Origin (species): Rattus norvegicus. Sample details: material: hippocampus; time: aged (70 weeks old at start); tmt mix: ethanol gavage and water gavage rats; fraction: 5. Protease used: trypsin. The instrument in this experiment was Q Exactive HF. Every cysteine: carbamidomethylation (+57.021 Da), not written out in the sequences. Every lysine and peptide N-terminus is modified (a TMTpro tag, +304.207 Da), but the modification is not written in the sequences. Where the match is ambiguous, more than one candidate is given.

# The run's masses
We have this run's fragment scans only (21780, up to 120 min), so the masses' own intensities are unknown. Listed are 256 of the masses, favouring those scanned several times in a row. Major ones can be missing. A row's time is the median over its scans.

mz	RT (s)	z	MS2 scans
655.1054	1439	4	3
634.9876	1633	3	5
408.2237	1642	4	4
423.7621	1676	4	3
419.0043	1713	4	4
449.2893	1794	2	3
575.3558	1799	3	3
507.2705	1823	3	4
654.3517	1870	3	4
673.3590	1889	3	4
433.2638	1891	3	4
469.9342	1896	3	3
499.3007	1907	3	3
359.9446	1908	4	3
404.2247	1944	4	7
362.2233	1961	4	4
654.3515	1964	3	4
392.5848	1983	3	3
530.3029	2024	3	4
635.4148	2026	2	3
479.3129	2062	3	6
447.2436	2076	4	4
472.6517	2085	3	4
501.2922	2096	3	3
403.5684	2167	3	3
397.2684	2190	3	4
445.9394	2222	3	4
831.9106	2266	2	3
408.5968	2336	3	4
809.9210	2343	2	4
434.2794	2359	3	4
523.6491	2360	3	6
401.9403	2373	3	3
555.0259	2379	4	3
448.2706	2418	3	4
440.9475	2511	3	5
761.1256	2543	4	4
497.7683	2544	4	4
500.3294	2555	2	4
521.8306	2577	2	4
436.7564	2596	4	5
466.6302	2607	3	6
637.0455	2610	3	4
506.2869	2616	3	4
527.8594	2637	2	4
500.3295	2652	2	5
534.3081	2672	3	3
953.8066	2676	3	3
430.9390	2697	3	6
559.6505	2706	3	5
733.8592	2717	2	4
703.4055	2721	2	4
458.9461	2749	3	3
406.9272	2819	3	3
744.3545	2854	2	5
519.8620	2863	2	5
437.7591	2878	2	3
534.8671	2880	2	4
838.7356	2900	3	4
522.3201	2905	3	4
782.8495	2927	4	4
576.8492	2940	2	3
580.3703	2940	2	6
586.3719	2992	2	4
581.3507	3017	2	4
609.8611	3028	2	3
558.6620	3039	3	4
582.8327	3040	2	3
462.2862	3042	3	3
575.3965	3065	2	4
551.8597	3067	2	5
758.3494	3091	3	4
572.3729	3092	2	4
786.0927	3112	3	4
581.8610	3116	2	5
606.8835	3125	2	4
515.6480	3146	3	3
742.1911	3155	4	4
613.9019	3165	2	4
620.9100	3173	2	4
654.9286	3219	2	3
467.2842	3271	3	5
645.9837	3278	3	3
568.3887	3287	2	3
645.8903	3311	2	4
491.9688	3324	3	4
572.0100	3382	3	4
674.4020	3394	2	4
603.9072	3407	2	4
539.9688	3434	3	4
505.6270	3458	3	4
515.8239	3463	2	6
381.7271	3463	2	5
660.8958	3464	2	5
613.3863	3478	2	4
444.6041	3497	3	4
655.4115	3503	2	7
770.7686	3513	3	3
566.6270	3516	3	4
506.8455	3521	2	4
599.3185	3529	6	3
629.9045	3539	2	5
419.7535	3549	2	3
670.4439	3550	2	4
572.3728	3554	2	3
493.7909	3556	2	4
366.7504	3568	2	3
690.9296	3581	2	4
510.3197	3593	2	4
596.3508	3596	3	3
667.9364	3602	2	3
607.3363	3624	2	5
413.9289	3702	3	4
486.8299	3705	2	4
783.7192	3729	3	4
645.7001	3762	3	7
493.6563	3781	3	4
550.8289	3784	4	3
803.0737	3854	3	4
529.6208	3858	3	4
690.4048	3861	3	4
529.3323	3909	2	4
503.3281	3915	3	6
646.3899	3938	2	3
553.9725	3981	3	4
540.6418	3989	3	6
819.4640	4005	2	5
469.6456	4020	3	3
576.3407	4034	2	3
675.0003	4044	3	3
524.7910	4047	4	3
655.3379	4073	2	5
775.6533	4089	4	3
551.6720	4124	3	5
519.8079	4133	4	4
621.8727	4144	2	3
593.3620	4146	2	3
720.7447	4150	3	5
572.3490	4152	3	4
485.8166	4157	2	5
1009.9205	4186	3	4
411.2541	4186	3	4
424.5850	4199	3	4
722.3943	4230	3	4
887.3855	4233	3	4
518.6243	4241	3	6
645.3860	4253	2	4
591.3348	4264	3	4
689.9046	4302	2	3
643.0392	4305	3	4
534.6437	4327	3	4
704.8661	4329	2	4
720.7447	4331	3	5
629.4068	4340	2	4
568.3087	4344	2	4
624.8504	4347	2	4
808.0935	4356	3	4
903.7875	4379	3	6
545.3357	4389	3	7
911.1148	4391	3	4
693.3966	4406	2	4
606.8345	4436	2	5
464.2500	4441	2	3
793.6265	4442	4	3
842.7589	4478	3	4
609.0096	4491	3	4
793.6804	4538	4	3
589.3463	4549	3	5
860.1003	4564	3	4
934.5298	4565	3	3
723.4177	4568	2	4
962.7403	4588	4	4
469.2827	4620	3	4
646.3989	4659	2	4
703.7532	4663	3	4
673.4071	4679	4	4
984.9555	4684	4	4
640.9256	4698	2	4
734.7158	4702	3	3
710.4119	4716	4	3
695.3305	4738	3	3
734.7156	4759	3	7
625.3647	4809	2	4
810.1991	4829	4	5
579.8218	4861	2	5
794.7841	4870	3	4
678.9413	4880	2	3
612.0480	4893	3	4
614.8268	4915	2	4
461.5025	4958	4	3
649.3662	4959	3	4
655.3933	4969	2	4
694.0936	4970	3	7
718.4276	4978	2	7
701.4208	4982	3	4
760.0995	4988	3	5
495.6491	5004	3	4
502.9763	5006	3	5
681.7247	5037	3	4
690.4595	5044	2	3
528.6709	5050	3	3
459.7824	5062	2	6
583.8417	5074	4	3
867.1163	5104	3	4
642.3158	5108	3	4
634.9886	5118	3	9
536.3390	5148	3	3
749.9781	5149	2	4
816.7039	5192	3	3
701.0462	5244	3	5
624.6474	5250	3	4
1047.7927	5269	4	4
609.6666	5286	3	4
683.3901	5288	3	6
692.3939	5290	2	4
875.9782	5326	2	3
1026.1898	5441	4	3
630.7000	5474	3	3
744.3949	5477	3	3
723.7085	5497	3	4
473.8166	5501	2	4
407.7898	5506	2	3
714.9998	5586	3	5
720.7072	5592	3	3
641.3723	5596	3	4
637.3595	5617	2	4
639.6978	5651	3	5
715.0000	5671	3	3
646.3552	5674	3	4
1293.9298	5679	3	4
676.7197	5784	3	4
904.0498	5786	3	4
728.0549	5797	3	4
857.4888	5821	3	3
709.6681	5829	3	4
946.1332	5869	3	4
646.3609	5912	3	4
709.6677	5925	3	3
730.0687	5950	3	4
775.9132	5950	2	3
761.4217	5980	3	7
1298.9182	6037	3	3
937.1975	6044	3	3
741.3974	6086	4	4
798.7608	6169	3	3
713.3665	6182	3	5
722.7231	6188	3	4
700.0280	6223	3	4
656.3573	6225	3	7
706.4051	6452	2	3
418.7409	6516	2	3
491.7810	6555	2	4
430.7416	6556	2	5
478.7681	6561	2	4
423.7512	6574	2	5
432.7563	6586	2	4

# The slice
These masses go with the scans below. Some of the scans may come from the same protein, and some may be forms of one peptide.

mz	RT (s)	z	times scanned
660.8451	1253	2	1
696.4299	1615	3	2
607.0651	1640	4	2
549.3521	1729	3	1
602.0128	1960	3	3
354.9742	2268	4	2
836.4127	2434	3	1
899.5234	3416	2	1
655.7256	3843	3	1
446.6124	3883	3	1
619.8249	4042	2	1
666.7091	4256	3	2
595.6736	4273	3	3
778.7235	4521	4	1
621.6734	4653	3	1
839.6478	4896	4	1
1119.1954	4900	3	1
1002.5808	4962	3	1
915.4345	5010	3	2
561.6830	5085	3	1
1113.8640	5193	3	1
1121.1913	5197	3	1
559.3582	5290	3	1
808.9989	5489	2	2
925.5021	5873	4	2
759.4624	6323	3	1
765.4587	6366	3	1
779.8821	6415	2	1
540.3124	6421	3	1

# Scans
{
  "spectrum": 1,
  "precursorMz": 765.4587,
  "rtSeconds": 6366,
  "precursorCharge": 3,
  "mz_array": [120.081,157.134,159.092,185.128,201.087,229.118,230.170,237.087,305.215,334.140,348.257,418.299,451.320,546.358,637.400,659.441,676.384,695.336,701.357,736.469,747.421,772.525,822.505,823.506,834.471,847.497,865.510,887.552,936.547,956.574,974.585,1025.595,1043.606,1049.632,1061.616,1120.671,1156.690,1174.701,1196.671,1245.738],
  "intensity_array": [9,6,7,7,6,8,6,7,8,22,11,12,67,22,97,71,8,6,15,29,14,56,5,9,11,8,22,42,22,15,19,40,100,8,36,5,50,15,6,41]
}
Possible peptides:
- LGALLDSSIAIAEVWK: firm
Protein: Protein CUSTOS (Custos, Q5I034)
Explained peaks: 157.13 internal AL-CO, 159.09 imm(W), 185.13 internal AL, 201.09 internal AE, 229.12 internal LD, 305.22 whole tag, 418.30 b1, 451.32 y1, 546.36 b3, 637.40 y2, 659.44 b4, 736.47 y3, 772.53 b5, 847.50 y4-H2O, 865.51 y4, 887.55 b6, 936.55 y5, 956.57 b7-H2O, 974.59 b7, 1043.61 b8-H2O, 1049.63 y6, 1061.62 b8, 1120.67 y7, 1156.69 b9-H2O, 1174.70 b9, 1245.74 b10

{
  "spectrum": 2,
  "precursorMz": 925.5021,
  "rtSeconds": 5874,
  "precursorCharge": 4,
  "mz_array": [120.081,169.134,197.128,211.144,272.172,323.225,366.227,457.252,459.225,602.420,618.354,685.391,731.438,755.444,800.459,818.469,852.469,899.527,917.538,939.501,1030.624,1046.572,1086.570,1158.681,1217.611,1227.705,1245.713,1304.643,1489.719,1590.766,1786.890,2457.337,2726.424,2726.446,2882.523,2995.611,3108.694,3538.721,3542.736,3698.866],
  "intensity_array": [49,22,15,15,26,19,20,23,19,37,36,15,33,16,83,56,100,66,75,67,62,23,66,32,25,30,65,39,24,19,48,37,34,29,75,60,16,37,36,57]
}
Possible peptides:
- QANISVLQSPLVGVTTPVTGQSMFSPANIGQPR: firm
Protein: Nucleoporin NUP35 (Nup35, Q68FY1)
Explained peaks: 120.08 imm(F), 169.13 internal PV-CO, 197.13 internal PV, 211.14 internal PL, 272.17 y2, 457.25 y4, 618.35 b3, 731.44 b4, 800.46 b5-H2O, 818.47 b5, 852.47 y8, 899.53 b6-H2O, 917.54 b6, 939.50 y9, 1030.62 b7, 1086.57 y10, 1158.68 b8, 1217.61 y11, 1227.71 b9-H2O, 1245.71 b9, 1304.64 y12, 1489.72 y14, 1590.77 y15, 1786.89 y17

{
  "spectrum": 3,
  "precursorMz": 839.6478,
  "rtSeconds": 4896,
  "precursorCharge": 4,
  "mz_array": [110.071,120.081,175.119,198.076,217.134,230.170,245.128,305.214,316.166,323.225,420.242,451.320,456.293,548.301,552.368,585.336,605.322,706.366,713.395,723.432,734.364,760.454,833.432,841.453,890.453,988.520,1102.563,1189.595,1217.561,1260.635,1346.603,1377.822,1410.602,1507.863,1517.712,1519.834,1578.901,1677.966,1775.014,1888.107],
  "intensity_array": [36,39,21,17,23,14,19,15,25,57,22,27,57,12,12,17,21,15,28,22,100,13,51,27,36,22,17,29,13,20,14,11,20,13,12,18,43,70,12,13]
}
Possible peptides:
- DQGEVGM(+15.99)EDEPFALGAEASNFQQEPIAR: firm
Protein: Synaptopodin (Synpo, Q9Z327)
Explained peaks: 120.08 imm(F), 175.12 y1, 217.13 internal PF-CO, 245.13 internal PF, 305.21 whole tag, 316.17 internal PFA, 420.24 b1, 456.29 y4, 548.30 b2, 585.34 y5, 605.32 b3, 706.37 a4, 713.40 y6, 734.36 b4, 833.43 b5, 841.45 y7, 890.45 b6, 988.52 y8, 1102.56 y9, 1189.60 y10, 1217.56 b9-CH4SO, 1260.64 y11, 1346.60 b10-CH4SO, 1410.60 b10

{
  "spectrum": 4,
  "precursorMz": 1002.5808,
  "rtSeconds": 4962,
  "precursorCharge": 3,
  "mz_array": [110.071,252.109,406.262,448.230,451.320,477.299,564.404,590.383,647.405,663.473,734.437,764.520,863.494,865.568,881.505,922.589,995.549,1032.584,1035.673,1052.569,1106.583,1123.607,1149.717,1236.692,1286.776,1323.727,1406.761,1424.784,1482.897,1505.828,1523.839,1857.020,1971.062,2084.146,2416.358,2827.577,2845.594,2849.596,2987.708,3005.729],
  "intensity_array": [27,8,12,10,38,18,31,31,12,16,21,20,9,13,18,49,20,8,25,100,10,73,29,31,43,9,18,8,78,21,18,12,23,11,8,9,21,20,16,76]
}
Possible peptides:
- TAIGSFNGALSTVPVHNLGTTVIK: firm
Protein: Acetyl-CoA acetyltransferase, cytosolic (Acat2, Q5XI22)
Explained peaks: 110.07 imm(H), 252.11 internal HN, 406.26 b1, 448.23 internal PVHN, 451.32 y1, 477.30 b2, 564.40 y2, 590.38 b3, 647.41 b4, 663.47 y3, 734.44 b5, 764.52 y4, 863.49 b6-H2O, 865.57 y5, 881.51 b6, 922.59 y6, 995.55 b7, 1035.67 y7, 1052.57 b8, 1106.58 b9-NH3, 1123.61 b9, 1149.72 y8, 1236.69 b10, 1286.78 y9, 1323.73 b11, 1406.76 b12-H2O, 1482.90 y11, 1505.83 b13-H2O, 1523.84 b13, 1857.02 b16, 1971.06 b17, 2084.15 b18, 2416.36 y21, 3005.73 p

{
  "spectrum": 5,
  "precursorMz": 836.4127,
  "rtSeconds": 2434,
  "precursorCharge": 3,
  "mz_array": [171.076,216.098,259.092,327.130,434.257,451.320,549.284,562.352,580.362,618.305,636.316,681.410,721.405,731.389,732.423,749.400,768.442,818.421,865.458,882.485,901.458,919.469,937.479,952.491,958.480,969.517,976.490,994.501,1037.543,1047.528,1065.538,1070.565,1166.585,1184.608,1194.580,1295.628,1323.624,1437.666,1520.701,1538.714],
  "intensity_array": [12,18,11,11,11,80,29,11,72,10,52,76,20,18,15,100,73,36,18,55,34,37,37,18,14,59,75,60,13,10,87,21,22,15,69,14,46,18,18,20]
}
Possible peptides:
- EDSLSTGAEENTSNSTEK: firm
Protein: Isoform 3 of Breast carcinoma-amplified sequence 1 homolog (Bcas1, Q3ZB98-3)
Explained peaks: 216.10 internal NT, 259.09 internal EE, 434.26 b1, 451.32 y1, 549.28 b2, 562.35 y2-H2O, 580.36 y2, 618.31 b3-H2O, 636.32 b3, 681.41 y3, 721.41 a4, 731.39 b4-H2O, 749.40 b4, 768.44 y4, 818.42 b5-H2O, 865.46 y5-NH3, 882.49 y5, 919.47 b6-H2O, 937.48 b6, 952.49 y6-NH3, 969.52 y6, 976.49 b7-H2O, 994.50 b7, 1037.54 a8, 1047.53 b8-H2O, 1065.54 b8, 1070.57 y7, 1166.59 a9, 1184.61 y8, 1194.58 b9, 1295.63 y9-H2O, 1323.62 b10, 1437.67 b11, 1520.70 b12-H2O, 1538.71 b12

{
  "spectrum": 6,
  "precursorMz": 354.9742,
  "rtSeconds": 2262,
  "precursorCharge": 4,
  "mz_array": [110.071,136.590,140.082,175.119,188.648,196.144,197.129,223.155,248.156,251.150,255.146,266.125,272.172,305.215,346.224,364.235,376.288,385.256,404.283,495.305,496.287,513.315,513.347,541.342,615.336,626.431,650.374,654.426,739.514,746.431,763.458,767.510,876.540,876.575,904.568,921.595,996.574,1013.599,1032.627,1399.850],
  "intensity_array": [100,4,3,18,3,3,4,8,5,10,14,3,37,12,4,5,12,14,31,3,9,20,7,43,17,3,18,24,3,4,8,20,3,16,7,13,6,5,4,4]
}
Possible peptides:
- VHLLHQLPR: firm
Protein: Protein tweety homolog 1 (Ttyh1, P0C5X8)
Explained peaks: 110.07 imm(H), 136.59 y2++, 175.12 y1, 223.16 internal HL-CO, 251.15 internal HL, 255.15 y2-NH3, 266.13 internal HQ, 272.17 y2, 305.22 whole tag, 364.24 internal HLL, 376.29 a1, 385.26 y3, 404.28 b1, 495.31 y4-H2O, 496.29 y4-NH3, 513.32 y4, 513.35 a2, 541.34 b2, 626.43 a3, 650.37 y5, 654.43 b3, 739.51 a4, 746.43 y6-NH3, 763.46 y6, 767.51 b4, 876.54 y7, 876.58 a5, 904.57 b5, 996.57 y8-NH3, 1013.60 y8, 1032.63 b6

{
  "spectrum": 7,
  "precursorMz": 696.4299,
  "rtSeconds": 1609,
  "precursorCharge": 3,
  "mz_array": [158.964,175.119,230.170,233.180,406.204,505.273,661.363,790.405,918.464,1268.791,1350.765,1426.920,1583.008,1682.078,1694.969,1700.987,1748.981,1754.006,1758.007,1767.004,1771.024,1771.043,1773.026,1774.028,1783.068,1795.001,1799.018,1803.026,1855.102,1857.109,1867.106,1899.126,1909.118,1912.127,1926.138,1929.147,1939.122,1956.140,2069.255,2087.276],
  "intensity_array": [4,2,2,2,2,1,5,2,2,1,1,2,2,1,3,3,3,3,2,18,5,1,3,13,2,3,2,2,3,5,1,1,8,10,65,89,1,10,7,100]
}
Possible peptides:
- KKQEGVVGSSR: good
Protein: H(+)/Cl(-) exchange transporter 3 (Clcn3, P51792)
Explained peaks: 175.12 y1, 406.20 y4, 505.27 y5, 661.36 y7, 790.41 y8, 918.46 y9, 1350.77 y10, 1426.92 b4, 1583.01 b6, 1682.08 b7, 2087.28 p

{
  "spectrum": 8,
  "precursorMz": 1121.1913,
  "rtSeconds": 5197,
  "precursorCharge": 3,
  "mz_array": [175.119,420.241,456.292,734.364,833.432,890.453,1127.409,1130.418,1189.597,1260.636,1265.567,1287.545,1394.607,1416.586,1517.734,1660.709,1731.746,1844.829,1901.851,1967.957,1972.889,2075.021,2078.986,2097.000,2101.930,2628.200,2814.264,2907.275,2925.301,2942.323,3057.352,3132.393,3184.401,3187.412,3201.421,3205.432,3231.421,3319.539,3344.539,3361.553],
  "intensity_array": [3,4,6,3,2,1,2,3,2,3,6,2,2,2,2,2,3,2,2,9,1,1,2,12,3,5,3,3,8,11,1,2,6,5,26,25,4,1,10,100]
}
Compared with scan 3, this peptide measures about 5.99 Da heavier. Recurring here: that scan's b1, b4, b5, b6, y1, y4, y10 and y11. Shifted by that mass: scan 3's b10 to 1416.59.
Possible peptides:
- DQGEVGMEDEPFALGAEASNFQQEPIAR, carrying a sodium ion in place of a proton (+21.982 Da) at an undetermined site: good
Protein: Synaptopodin (Synpo, Q9Z327)
Explained peaks: 175.12 y1, 420.24 b1, 456.29 y4, 734.36 b4, 833.43 b5, 890.45 b6, 1189.60 y10, 1260.64 y11, 1265.57 b9, 1416.59 b10, 1517.73 y14, 1660.71 b12, 1731.75 b13, 1844.83 b14, 1901.85 b15, 1972.89 b16, 2078.99 y19-H2O, 2097.00 y19, 2101.93 b17, 2628.20 y24, 2814.26 y26, 2925.30 y27-NH3, 2942.32 y27, 3361.55 p

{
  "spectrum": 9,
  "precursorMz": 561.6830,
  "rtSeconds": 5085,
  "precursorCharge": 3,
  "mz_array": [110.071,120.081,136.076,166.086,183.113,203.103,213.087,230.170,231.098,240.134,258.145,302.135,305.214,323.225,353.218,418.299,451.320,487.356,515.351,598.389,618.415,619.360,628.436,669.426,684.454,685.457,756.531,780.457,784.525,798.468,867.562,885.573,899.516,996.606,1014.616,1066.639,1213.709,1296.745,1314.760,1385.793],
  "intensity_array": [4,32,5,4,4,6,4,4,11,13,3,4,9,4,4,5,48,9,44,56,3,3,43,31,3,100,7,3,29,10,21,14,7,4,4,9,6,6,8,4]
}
Possible peptides:
- PILGVTEAFK: firm
Protein: Aspartate aminotransferase, mitochondrial (Got2, P00507)
Explained peaks: 120.08 imm(F), 203.10 internal TE-CO, 213.09 internal TE-H2O, 231.10 internal TE, 240.13 internal GVT-H2O, 258.15 internal GVT, 302.14 internal TEA, 305.21 whole tag, 451.32 y1, 487.36 a2, 515.35 b2, 598.39 y2, 628.44 b3, 669.43 y3, 685.46 b4, 756.53 a5, 780.46 y4-H2O, 784.53 b5, 798.47 y4, 867.56 b6-H2O, 885.57 b6, 899.52 y5, 996.61 b7-H2O, 1014.62 b7

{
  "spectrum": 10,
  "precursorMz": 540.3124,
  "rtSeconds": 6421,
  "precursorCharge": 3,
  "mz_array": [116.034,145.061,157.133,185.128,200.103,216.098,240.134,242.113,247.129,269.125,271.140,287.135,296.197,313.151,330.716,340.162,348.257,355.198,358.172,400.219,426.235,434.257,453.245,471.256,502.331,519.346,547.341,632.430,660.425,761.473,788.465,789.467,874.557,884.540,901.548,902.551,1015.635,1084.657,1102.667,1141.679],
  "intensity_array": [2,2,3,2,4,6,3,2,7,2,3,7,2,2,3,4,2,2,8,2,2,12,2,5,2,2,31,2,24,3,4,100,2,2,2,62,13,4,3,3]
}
Possible peptides:
- ELIEIISGAAALD: firm
Protein: ATP synthase F(1) complex subunit gamma, mitochondrial (Atp5f1c, P35435)
Explained peaks: 116.03 y1-H2O, 145.06 internal SG, 157.13 internal AL-CO, 185.13 internal AL, 200.10 internal GAA, 216.10 internal SGA, 247.13 y2, 271.14 internal GAAA, 287.14 internal SGAA, 434.26 b1, 519.35 a2, 547.34 b2, 632.43 a3, 660.43 b3, 761.47 a4, 789.47 b4, 874.56 a5, 884.54 b5-H2O, 902.55 b5, 1015.64 b6, 1084.66 b7-H2O, 1102.67 b7, 1141.68 b8-H2O

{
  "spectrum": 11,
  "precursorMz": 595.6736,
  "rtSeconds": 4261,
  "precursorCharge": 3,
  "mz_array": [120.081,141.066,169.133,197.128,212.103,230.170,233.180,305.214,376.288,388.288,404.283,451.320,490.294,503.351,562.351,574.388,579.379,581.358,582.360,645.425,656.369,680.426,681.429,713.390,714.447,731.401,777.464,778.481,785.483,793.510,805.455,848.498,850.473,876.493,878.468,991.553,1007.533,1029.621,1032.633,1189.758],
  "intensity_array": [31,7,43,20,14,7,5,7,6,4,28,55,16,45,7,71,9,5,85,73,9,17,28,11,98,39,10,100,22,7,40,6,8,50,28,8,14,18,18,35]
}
Possible peptides:
- VVAACAMPVMK: firm
Protein: NADH-ubiquinone oxidoreductase 75 kDa subunit, mitochondrial (Ndufs1, Q66HF1)
Explained peaks: 169.13 internal PV-CO, 197.13 internal PV, 305.21 whole tag, 376.29 a1, 404.28 b1, 451.32 y1, 503.35 b2, 574.39 b3, 582.36 y2, 645.43 b4, 681.43 y3, 777.46 a5, 778.48 y4, 805.46 b5, 848.50 a6, 876.49 b6, 1007.53 b7

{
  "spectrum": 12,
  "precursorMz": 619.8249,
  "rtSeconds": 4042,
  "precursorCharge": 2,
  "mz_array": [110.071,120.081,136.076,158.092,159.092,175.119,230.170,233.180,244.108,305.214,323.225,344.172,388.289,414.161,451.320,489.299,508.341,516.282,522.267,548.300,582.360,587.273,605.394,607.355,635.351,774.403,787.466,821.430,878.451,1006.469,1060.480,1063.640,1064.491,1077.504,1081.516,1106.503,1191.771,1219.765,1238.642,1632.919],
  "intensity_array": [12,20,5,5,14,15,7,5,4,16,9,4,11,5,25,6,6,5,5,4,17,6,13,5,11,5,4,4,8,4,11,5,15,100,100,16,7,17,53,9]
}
Possible peptides:
- CGIWGWR: good
Protein: Ankyrin repeat domain 13 family, member D (Predicted) (Ankrd13d, A6HYX0)
Explained peaks: 158.09 y1-NH3, 159.09 imm(W), 175.12 y1, 305.21 whole tag, 344.17 y2-NH3, 522.27 b2, 587.27 y4-NH3, 607.36 a3, 635.35 b3, 774.40 y6, 821.43 b4, 878.45 b5, 1238.64 p

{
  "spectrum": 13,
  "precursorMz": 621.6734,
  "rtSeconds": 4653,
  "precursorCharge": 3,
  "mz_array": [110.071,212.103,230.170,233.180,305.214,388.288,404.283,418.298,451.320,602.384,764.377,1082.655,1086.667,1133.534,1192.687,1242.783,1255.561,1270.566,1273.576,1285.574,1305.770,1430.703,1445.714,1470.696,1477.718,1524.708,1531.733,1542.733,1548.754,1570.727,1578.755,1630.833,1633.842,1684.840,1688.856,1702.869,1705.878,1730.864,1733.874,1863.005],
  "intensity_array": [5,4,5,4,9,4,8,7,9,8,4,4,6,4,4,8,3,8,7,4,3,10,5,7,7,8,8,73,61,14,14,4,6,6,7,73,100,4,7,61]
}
Possible peptides: unknown

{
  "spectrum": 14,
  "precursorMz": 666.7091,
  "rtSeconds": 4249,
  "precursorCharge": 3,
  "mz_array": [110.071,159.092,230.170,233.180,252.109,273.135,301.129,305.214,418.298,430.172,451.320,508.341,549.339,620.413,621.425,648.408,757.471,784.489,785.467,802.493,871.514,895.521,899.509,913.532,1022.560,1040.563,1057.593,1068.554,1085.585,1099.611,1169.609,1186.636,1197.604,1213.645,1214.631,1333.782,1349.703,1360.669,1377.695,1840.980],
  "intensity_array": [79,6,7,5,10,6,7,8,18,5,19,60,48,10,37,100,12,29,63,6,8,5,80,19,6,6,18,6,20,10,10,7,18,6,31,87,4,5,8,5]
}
Possible peptides:
- LMVHNWEYLGK: firm
Protein: V-type proton ATPase subunit H (Atp6v1h, A0A0G2K9J2)
Explained peaks: 110.07 imm(H), 159.09 imm(W), 252.11 internal HN, 273.14 internal NW-CO, 301.13 internal NW, 305.21 whole tag, 418.30 b1, 430.17 internal NWE, 451.32 y1, 508.34 y2, 549.34 b2, 620.41 a3, 621.43 y3, 648.41 b3, 757.47 a4, 784.49 y4, 785.47 b4, 871.51 a5, 895.52 y5-H2O, 899.51 b5, 913.53 y5, 1057.59 a6, 1068.55 b6-NH3, 1085.59 b6, 1099.61 y6, 1186.64 a7, 1197.60 b7-NH3, 1213.65 y7, 1214.63 b7, 1349.70 a8, 1360.67 b8-NH3, 1377.70 b8

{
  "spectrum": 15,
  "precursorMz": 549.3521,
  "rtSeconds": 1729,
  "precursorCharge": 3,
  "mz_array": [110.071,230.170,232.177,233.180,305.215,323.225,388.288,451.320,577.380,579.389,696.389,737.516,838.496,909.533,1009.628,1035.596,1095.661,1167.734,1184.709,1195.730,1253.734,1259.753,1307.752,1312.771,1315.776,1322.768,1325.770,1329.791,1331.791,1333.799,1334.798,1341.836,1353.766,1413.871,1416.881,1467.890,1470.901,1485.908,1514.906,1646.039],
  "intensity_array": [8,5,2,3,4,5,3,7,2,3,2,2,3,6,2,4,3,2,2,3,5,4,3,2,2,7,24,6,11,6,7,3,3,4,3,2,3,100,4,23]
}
Possible peptides:
- KAGGSSVK: good
Protein: ubiquitinyl hydrolase 1 (Usp31, D3ZU27)
Explained peaks: 305.22 whole tag, 451.32 y1, 737.52 b1, 838.50 y6, 909.53 y7, 1009.63 b5, 1167.73 a7, 1195.73 b7, 1646.04 p

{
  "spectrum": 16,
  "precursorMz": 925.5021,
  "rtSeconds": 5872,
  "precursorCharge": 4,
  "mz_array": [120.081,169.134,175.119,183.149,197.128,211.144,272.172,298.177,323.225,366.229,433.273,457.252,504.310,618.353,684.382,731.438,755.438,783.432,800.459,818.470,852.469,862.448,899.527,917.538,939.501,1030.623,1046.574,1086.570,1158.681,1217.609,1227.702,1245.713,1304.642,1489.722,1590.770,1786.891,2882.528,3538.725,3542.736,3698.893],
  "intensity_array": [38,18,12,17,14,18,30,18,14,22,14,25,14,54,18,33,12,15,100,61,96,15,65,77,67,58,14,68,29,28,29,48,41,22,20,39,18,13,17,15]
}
Same precursor as scan 2 and at about the same time. Shared peaks include that scan's y8, y9, y10, y11, y12, y14, y15 and y17.
Possible peptides:
- QANISVLQSPLVGVTTPVTGQSMFSPANIGQPR: firm
Protein: Nucleoporin NUP35 (Nup35, Q68FY1)
Explained peaks: 120.08 imm(F), 169.13 internal PV-CO, 175.12 y1, 183.15 internal PL-CO, 197.13 internal PV, 211.14 internal PL, 272.17 y2, 298.18 internal SPL, 433.27 b1, 457.25 y4, 504.31 b2, 618.35 b3, 684.38 y6, 731.44 b4, 800.46 b5-H2O, 818.47 b5, 852.47 y8, 899.53 b6-H2O, 917.54 b6, 939.50 y9, 1030.62 b7, 1086.57 y10, 1158.68 b8, 1217.61 y11, 1227.70 b9-H2O, 1245.71 b9, 1304.64 y12, 1489.72 y14, 1590.77 y15, 1786.89 y17

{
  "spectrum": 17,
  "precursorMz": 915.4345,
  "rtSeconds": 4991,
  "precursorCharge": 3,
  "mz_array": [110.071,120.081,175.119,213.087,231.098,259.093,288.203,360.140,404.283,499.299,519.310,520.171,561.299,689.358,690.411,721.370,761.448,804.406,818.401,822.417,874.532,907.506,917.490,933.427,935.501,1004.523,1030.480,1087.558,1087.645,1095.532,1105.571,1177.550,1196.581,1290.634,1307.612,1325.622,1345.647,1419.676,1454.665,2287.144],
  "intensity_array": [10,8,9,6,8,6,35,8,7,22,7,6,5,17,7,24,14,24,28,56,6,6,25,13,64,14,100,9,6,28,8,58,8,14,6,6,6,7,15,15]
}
Possible peptides:
- VDSDTLCTEEIFPN(+0.98)EGAGTDLR: firm
Protein: NADH-ubiquinone oxidoreductase 75 kDa subunit, mitochondrial (Ndufs1, Q66HF1)
Explained peaks: 120.08 imm(F), 175.12 y1, 213.09 internal PN(+0.98), 231.10 internal TE, 259.09 internal EE, 288.20 y2, 360.14 internal TEE, 404.28 b1, 519.31 b2, 520.17 internal CTEE, 561.30 y5, 689.36 y7, 721.37 b4, 804.41 b5-H2O, 818.40 y8, 822.42 b5, 907.51 a6, 917.49 b6-H2O, 933.43 y9, 935.50 b6, 1030.48 y10, 1095.53 b7, 1177.55 y11, 1196.58 b8, 1290.63 y12, 1307.61 b9-H2O, 1325.62 b9, 1419.68 y13, 1454.67 b10

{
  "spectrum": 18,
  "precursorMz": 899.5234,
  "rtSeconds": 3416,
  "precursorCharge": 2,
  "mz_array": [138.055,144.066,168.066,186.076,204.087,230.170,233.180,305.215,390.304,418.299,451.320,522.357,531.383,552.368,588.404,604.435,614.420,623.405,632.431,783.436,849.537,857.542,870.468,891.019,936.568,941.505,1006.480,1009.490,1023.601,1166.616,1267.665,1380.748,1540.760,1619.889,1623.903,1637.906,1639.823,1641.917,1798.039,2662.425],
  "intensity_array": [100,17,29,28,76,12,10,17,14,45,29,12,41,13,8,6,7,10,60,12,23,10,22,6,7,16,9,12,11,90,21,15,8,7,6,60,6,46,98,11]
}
Possible peptides:
- LLTPQASCTAK: firm
Protein: Rap1 GTPase-GDP dissociation stimulator 1 (Rap1gds1, A0A0G2K1D2)
Explained peaks: 305.22 whole tag, 390.30 a1, 418.30 b1, 451.32 y1, 522.36 y2, 531.38 b2, 604.44 a3, 614.42 b3-H2O, 623.41 y3, 632.43 b3, 783.44 y4, 857.54 b5, 870.47 y5, 941.51 y6, 1166.62 y8, 1267.67 y9, 1380.75 y10, 1798.04 p

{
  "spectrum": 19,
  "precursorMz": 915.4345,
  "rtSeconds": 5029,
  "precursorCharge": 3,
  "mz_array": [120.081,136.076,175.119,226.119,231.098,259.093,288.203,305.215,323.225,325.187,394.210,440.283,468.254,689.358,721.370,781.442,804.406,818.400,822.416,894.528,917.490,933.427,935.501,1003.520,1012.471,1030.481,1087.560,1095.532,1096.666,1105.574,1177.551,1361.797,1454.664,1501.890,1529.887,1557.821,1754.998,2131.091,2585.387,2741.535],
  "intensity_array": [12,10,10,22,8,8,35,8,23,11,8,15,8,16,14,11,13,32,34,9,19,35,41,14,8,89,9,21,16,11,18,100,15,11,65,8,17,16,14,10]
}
Same precursor as scan 17. Shared peaks include scan 17's b10, y1, y2, y7, y8, y9, y10 and y11.
Possible peptides:
- VDSDTLCTEEIFPN(+0.98)EGAGTDLR: firm
Protein: NADH-ubiquinone oxidoreductase 75 kDa subunit, mitochondrial (Ndufs1, Q66HF1)
Explained peaks: 120.08 imm(F), 175.12 y1, 231.10 internal TE, 259.09 internal EE, 288.20 y2, 305.22 whole tag, 689.36 y7, 721.37 b4, 804.41 b5-H2O, 818.40 y8, 822.42 b5, 917.49 b6-H2O, 933.43 y9, 935.50 b6, 1012.47 y18++, 1030.48 y10, 1095.53 b7, 1177.55 y11, 1454.66 b10

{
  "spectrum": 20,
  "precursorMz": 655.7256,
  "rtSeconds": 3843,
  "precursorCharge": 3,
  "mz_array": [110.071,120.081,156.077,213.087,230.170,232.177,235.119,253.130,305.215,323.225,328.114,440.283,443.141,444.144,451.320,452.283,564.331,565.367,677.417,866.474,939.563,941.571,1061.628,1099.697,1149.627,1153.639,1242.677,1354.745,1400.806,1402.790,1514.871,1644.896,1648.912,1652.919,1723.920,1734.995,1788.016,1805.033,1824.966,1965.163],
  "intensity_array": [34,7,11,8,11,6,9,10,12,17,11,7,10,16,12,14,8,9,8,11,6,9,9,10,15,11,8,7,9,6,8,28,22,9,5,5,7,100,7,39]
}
Possible peptides:
- IWFDSEKK: good
Protein: Fibrous sheath-interacting protein 2 (Fsip2, A0ABK0LHF7)
Explained peaks: 120.08 imm(F), 305.22 whole tag, 451.32 y1, 866.47 b4, 1099.70 y4, 1514.87 b7, 1965.16 p

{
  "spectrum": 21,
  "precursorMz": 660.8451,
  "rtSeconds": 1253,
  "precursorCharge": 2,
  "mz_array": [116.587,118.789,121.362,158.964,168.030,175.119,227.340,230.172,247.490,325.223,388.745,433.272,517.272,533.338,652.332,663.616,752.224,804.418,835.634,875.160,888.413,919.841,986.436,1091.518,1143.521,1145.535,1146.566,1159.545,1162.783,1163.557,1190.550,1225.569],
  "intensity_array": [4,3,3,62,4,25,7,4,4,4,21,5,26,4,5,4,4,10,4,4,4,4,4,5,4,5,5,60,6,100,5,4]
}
Possible peptides: none found

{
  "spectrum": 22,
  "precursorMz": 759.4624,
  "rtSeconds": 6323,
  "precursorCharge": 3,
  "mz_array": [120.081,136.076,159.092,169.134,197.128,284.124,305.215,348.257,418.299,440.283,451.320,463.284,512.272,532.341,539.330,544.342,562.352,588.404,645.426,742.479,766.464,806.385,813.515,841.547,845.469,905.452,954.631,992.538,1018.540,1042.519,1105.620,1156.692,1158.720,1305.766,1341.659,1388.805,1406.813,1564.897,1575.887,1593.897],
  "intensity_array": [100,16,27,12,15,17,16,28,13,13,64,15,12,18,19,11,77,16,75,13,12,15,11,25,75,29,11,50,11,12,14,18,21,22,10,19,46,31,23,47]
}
Possible peptides:
- NIIPVLSDILQESVK: firm
Protein: V-type proton ATPase subunit H (Atp6v1h, A0A0G2K9J2)
Explained peaks: 305.22 whole tag, 451.32 y1, 512.27 internal PVLSD, 532.34 b2, 645.43 b3, 742.48 b4, 766.46 y4, 841.55 b5, 954.63 b6, 1156.69 b8

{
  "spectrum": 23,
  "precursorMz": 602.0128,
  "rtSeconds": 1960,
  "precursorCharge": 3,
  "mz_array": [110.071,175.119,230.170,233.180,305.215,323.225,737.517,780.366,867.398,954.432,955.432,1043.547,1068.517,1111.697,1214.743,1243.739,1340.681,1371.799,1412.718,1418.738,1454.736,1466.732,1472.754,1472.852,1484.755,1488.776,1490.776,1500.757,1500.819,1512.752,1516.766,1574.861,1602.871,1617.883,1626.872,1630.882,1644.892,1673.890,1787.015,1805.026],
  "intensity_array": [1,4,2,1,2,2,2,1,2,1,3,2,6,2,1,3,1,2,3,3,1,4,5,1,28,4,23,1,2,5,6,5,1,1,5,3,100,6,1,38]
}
Possible peptides:
- KLSSSMQTSAR: good
Protein: ubiquitinyl hydrolase 1 (Usp31, D3ZU27)
Explained peaks: 175.12 y1, 305.22 whole tag, 737.52 b1, 780.37 y7, 867.40 y8, 954.43 y9, 1111.70 b5

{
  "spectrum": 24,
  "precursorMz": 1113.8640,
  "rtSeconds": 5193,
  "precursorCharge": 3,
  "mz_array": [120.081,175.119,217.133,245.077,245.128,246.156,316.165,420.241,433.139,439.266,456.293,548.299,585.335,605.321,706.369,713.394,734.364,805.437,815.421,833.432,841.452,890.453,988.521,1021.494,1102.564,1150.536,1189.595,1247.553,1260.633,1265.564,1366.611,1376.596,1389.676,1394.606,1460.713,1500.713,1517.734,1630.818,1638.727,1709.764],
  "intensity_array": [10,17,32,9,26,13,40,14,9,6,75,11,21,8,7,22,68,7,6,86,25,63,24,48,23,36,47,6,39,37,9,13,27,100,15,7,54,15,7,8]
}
Relative to scan 3, this peptide measures about 15.99 Da lighter. Shared peaks include scan 3's y4, y5, y6, y7, y8, y9, y10 and y11. Moved by the same mass: scan 3's b10 to 1394.61.
Possible peptides:
- DQGEVGMEDEPFALGAEASNFQQEPIAR: firm
Protein: Synaptopodin (Synpo, Q9Z327)
Explained peaks: 120.08 imm(F), 175.12 y1, 217.13 internal PF-CO, 245.08 internal ED, 245.13 internal PF, 246.16 y2, 316.17 internal PFA, 420.24 b1, 433.14 internal GMED, 439.27 y4-NH3, 456.29 y4, 548.30 b2, 585.34 y5, 605.32 b3, 706.37 a4, 713.39 y6, 734.36 b4, 805.44 a5, 815.42 b5-H2O, 833.43 b5, 841.45 y7, 890.45 b6, 988.52 y8, 1021.49 b7, 1102.56 y9, 1150.54 b8, 1189.60 y10, 1247.55 b9-H2O, 1260.63 y11, 1265.56 b9, 1366.61 a10, 1376.60 b10-H2O, 1389.68 y12, 1394.61 b10, 1460.71 y13, 1500.71 y14-NH3, 1517.73 y14, 1630.82 y15, 1638.73 b12, 1709.76 b13

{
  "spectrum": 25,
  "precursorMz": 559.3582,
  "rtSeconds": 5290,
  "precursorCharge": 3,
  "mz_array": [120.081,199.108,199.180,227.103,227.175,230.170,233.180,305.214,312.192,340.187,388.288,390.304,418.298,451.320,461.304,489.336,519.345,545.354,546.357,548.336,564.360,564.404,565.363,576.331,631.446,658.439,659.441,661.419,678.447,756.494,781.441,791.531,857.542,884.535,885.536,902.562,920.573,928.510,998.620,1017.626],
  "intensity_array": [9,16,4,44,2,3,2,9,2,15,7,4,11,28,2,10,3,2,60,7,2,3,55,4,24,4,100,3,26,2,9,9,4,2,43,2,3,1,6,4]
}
Possible peptides:
- LAGIPELLNK: firm
Protein: Ankyrin repeat domain 13 family, member D (Predicted) (Ankrd13d, A6HYX0)
Explained peaks: 199.11 internal PE-CO, 199.18 internal LL-CO, 227.10 internal PE, 227.18 internal LL, 305.21 whole tag, 340.19 internal IPE, 390.30 a1, 418.30 b1, 451.32 y1, 489.34 b2, 546.36 b3, 548.34 y2-NH3, 565.36 y2, 631.45 a4, 659.44 b4, 661.42 y3-NH3, 678.45 y3, 756.49 b5, 791.53 y4, 857.54 a6, 885.54 b6, 902.56 y5-H2O, 920.57 y5, 998.62 b7, 1017.63 y6

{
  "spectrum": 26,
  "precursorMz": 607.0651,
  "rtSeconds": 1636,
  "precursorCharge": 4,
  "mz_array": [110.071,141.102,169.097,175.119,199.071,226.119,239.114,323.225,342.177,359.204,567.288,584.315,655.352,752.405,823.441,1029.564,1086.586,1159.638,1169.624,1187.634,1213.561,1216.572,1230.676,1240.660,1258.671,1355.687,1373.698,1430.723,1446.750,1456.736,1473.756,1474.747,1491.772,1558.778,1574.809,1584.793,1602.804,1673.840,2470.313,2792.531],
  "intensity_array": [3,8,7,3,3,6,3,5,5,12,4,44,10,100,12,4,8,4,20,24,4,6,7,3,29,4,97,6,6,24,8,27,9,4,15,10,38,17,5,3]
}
Possible peptides:
- EAERPAAGTADTQAPAPQPSR: firm
Protein: Protein CUSTOS (Custos, Q5I034)
Explained peaks: 141.10 internal PA-CO, 169.10 internal PA, 175.12 y1, 226.12 internal PQ, 342.18 y3-NH3, 359.20 y3, 567.29 y5-NH3, 584.32 y5, 655.35 y6, 752.41 y7, 823.44 y8, 1029.56 b7, 1086.59 b8, 1159.64 a9, 1169.62 b9-H2O, 1187.63 b9, 1230.68 a10, 1240.66 b10-H2O, 1258.67 b10, 1355.69 b11-H2O, 1373.70 b11, 1446.75 a12, 1456.74 b12-H2O, 1474.75 b12, 1574.81 a13, 1584.79 b13-H2O, 1602.80 b13, 1673.84 b14

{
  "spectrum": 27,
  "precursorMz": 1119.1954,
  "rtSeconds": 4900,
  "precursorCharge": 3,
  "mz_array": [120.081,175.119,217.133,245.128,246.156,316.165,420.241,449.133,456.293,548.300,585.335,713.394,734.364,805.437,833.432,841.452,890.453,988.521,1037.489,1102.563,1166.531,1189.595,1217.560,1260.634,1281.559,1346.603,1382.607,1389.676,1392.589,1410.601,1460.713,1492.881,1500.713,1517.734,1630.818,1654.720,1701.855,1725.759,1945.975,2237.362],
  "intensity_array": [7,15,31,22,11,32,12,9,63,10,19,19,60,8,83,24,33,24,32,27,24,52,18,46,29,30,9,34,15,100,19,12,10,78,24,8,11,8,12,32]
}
Same neutral mass as scan 3, at another charge and at about the same time. The peaks in common include that scan's y4, y5, y6, y7, y8, y9, y10 and y11.
Possible peptides:
- DQGEVGM(+15.99)EDEPFALGAEASNFQQEPIAR: firm
Protein: Synaptopodin (Synpo, Q9Z327)
Explained peaks: 120.08 imm(F), 175.12 y1, 217.13 internal PF-CO, 245.13 internal PF, 246.16 y2, 316.17 internal PFA, 420.24 b1, 449.13 internal GM(+15.99)ED, 456.29 y4, 548.30 b2, 585.34 y5, 713.39 y6, 734.36 b4, 805.44 a5, 833.43 b5, 841.45 y7, 890.45 b6, 988.52 y8, 1037.49 b7, 1102.56 y9, 1166.53 b8, 1189.60 y10, 1217.56 b9-CH4SO, 1260.63 y11, 1281.56 b9, 1346.60 b10-CH4SO, 1382.61 a10, 1389.68 y12, 1392.59 b10-H2O, 1410.60 b10, 1460.71 y13, 1500.71 y14-NH3, 1517.73 y14, 1630.82 y15, 1654.72 b12, 1701.86 y16, 1725.76 b13, 1945.98 y18

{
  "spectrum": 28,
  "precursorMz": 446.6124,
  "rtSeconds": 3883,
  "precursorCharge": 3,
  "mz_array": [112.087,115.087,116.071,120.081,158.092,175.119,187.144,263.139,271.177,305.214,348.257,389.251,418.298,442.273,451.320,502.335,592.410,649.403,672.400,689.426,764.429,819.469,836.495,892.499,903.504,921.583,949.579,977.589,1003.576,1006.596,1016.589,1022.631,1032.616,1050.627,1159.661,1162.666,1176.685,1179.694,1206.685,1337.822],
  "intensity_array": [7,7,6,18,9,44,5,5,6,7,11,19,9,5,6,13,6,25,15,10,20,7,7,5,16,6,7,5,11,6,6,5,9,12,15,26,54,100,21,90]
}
Possible peptides:
- LRDFITLR: firm
Protein: Ankyrin repeat domain 13 family, member D (Predicted) (Ankrd13d, A6HYX0)
Explained peaks: 112.09 imm(R-NH3), 120.08 imm(F), 158.09 y1-NH3, 175.12 y1, 271.18 y2-NH3, 305.21 whole tag, 389.25 y3, 418.30 b1, 502.34 y4, 649.40 y5, 672.40 b3-NH3, 689.43 b3, 764.43 y6, 819.47 b4-NH3, 836.50 b4, 903.50 y7-NH3, 921.58 a5, 949.58 b5, 1022.63 a6, 1032.62 b6-H2O, 1050.63 b6, 1337.82 p

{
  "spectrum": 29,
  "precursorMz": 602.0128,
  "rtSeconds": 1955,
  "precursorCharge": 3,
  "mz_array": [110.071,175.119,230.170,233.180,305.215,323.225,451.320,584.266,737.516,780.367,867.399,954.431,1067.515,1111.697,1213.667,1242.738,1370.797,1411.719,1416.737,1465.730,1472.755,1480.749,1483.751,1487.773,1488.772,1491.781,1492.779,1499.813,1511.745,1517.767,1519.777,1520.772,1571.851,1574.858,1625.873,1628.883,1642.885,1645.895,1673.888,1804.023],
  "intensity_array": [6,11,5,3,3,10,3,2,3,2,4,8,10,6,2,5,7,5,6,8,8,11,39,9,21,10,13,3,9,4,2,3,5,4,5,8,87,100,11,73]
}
The same precursor as scan 23 and at about the same time. Recurring here: scan 23's b1, b5, y1, y7, y8 and y9.
Possible peptides:
- KLSSSMQTSAR: good
Protein: ubiquitinyl hydrolase 1 (Usp31, D3ZU27)
Explained peaks: 175.12 y1, 305.22 whole tag, 737.52 b1, 780.37 y7, 867.40 y8, 954.43 y9, 1067.52 y10, 1111.70 b5, 1242.74 b6, 1370.80 b7, 1804.02 p

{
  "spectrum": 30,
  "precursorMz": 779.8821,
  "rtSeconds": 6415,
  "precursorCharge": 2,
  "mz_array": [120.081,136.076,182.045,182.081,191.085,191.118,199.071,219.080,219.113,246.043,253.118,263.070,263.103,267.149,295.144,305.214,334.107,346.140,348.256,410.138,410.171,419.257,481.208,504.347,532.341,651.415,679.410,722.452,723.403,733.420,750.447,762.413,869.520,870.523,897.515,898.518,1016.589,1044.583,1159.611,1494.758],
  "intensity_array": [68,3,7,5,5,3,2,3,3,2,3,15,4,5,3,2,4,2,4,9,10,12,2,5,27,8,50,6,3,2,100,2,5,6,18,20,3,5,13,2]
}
Possible peptides:
- NLFAFFDM(+15.99)AY: firm
Protein: Aspartate aminotransferase, mitochondrial (Got2, P00507)
Explained peaks: 120.08 imm(F), 136.08 imm(Y), 182.08 y1, 191.09 internal M(+15.99)A-CO, 191.12 internal FA-CO, 219.08 internal M(+15.99)A, 219.11 internal FA, 253.12 y2, 263.07 internal DM(+15.99), 263.10 internal FD, 267.15 internal FF-CO, 295.14 internal FF, 305.21 whole tag, 334.11 internal DM(+15.99)A, 410.14 internal FDM(+15.99), 410.17 internal FFD, 419.26 b1, 481.21 internal AFFD, 504.35 a2, 532.34 b2, 651.42 a3, 679.41 b3, 722.45 a4, 733.42 b4-NH3, 750.45 b4, 869.52 a5, 870.52 a5 isotope, 897.52 b5, 898.52 b5 isotope, 1016.59 a6, 1044.58 b6, 1159.61 b7

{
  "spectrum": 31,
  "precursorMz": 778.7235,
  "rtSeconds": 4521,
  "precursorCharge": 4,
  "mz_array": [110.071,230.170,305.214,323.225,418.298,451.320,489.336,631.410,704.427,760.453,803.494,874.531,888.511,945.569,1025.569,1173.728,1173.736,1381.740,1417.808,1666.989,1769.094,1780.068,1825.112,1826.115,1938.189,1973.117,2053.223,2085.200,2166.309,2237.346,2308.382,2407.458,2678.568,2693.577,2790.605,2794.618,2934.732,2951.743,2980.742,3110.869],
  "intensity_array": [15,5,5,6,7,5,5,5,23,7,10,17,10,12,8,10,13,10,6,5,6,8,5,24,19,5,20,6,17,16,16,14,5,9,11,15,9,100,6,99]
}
Possible peptides:
- IASQVAALDLGYKPGVEAIRK: firm
Protein: NADH-ubiquinone oxidoreductase 75 kDa subunit, mitochondrial (Ndufs1, Q66HF1)
Explained peaks: 305.21 whole tag, 418.30 b1, 451.32 y1, 489.34 b2, 704.43 b4, 803.49 b5, 874.53 b6, 945.57 b7, 1173.73 y8, 1769.09 y10, 1826.12 y11

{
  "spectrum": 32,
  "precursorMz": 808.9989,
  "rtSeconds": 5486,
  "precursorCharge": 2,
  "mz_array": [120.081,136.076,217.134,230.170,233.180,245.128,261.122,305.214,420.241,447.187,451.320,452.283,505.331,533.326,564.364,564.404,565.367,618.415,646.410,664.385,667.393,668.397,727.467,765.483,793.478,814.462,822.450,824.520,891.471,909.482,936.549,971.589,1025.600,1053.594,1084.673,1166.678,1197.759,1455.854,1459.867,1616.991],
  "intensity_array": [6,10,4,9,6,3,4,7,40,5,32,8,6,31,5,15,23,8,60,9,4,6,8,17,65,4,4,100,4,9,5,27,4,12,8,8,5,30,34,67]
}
Possible peptides:
- DILFPYIK: firm
Protein: Enolase-phosphatase E1 (Enoph1, Q5PPH0)
Explained peaks: 120.08 imm(F), 136.08 imm(Y), 217.13 internal FP-CO, 245.13 internal FP, 261.12 internal PY, 305.21 whole tag, 420.24 b1, 451.32 y1, 505.33 a2, 533.33 b2, 564.40 y2, 618.42 a3, 646.41 b3, 727.47 y3, 765.48 a4, 793.48 b4, 824.52 y4, 971.59 y5, 1025.60 a6, 1053.59 b6, 1084.67 y6, 1166.68 b7, 1197.76 y7, 1616.99 p

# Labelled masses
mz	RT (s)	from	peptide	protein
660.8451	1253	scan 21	unassigned	-
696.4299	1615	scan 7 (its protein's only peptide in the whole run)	KKQEGVVGSSR	Clcn3 (rests on one peptide)
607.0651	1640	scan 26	EAERPAAGTADTQAPAPQPSR	Custos
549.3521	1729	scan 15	KAGGSSVK	Usp31
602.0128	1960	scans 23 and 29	KLSSSMQTSAR	Usp31
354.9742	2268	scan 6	VHLLHQLPR	Ttyh1
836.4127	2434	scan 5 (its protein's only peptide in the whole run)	EDSLSTGAEENTSNSTEK	Bcas1 (rests on one peptide)
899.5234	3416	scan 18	LLTPQASCTAK	Rap1gds1
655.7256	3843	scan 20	IWFDSEKK	Fsip2
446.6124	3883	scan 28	LRDFITLR	Ankrd13d
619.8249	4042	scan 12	CGIWGWR	Ankrd13d
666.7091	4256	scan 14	LMVHNWEYLGK	Atp6v1h
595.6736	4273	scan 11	VVAACAMPVMK	Ndufs1
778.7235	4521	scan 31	IASQVAALDLGYKPGVEAIRK	Ndufs1
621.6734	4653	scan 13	unassigned	-
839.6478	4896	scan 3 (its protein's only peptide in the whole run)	DQGEVGM(+15.99)EDEPFALGAEASNFQQEPIAR	Synpo (rests on one peptide)
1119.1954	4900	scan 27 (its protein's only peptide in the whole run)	DQGEVGM(+15.99)EDEPFALGAEASNFQQEPIAR	Synpo (rests on one peptide)
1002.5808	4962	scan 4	TAIGSFNGALSTVPVHNLGTTVIK	Acat2
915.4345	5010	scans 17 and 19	VDSDTLCTEEIFPN(+0.98)EGAGTDLR	Ndufs1
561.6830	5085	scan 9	PILGVTEAFK	Got2
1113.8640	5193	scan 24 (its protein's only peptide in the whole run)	DQGEVGMEDEPFALGAEASNFQQEPIAR	Synpo (rests on one peptide)
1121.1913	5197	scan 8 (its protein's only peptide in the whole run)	DQGEVGMEDEPFALGAEASNFQQEPIAR + a sodium ion in place of a proton (+21.982 Da) (site open)	Synpo (rests on one peptide)
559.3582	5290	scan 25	LAGIPELLNK	Ankrd13d
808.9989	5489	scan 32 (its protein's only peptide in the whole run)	DILFPYIK	Enoph1 (rests on one peptide)
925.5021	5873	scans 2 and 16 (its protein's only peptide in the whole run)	QANISVLQSPLVGVTTPVTGQSMFSPANIGQPR	Nup35 (rests on one peptide)
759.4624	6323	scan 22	NIIPVLSDILQESVK	Atp6v1h
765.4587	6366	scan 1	LGALLDSSIAIAEVWK	Custos
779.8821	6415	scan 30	NLFAFFDM(+15.99)AY	Got2
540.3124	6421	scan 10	ELIEIISGAAALD	Atp5f1c

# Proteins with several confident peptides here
- Scans 1 and 26: 2 peptides of Protein CUSTOS (Custos, Q5I034). These scans cover residues 43-63 and 91-106 of its 277 residues.
- Scans 9 and 30: 2 peptides of Aspartate aminotransferase, mitochondrial (Got2, P00507). These scans cover residues 43-52 and 237-246 of its 430 residues.
- Scans 11, 17, 19 and 31: 3 peptides of NADH-ubiquinone oxidoreductase 75 kDa subunit, mitochondrial (Ndufs1, Q66HF1). These scans cover residues 88-98, 361-382 and 519-539 of its 727 residues.
- Scans 12, 25 and 28: 3 peptides of Ankyrin repeat domain 13 family, member D (Predicted) (Ankrd13d, A6HYX0). These scans cover residues 105-114, 247-253 and 394-401 of its 605 residues.
- Scans 14 and 22: 2 peptides of V-type proton ATPase subunit H (Atp6v1h, A0A0G2K9J2). These scans cover residues 264-278 and 459-469 of its 483 residues.
- Scans 15, 23 and 29: 2 peptides of ubiquitinyl hydrolase 1 (Usp31, D3ZU27). These scans cover residues 1250-1257 and 1333-1343 of its 1349 residues.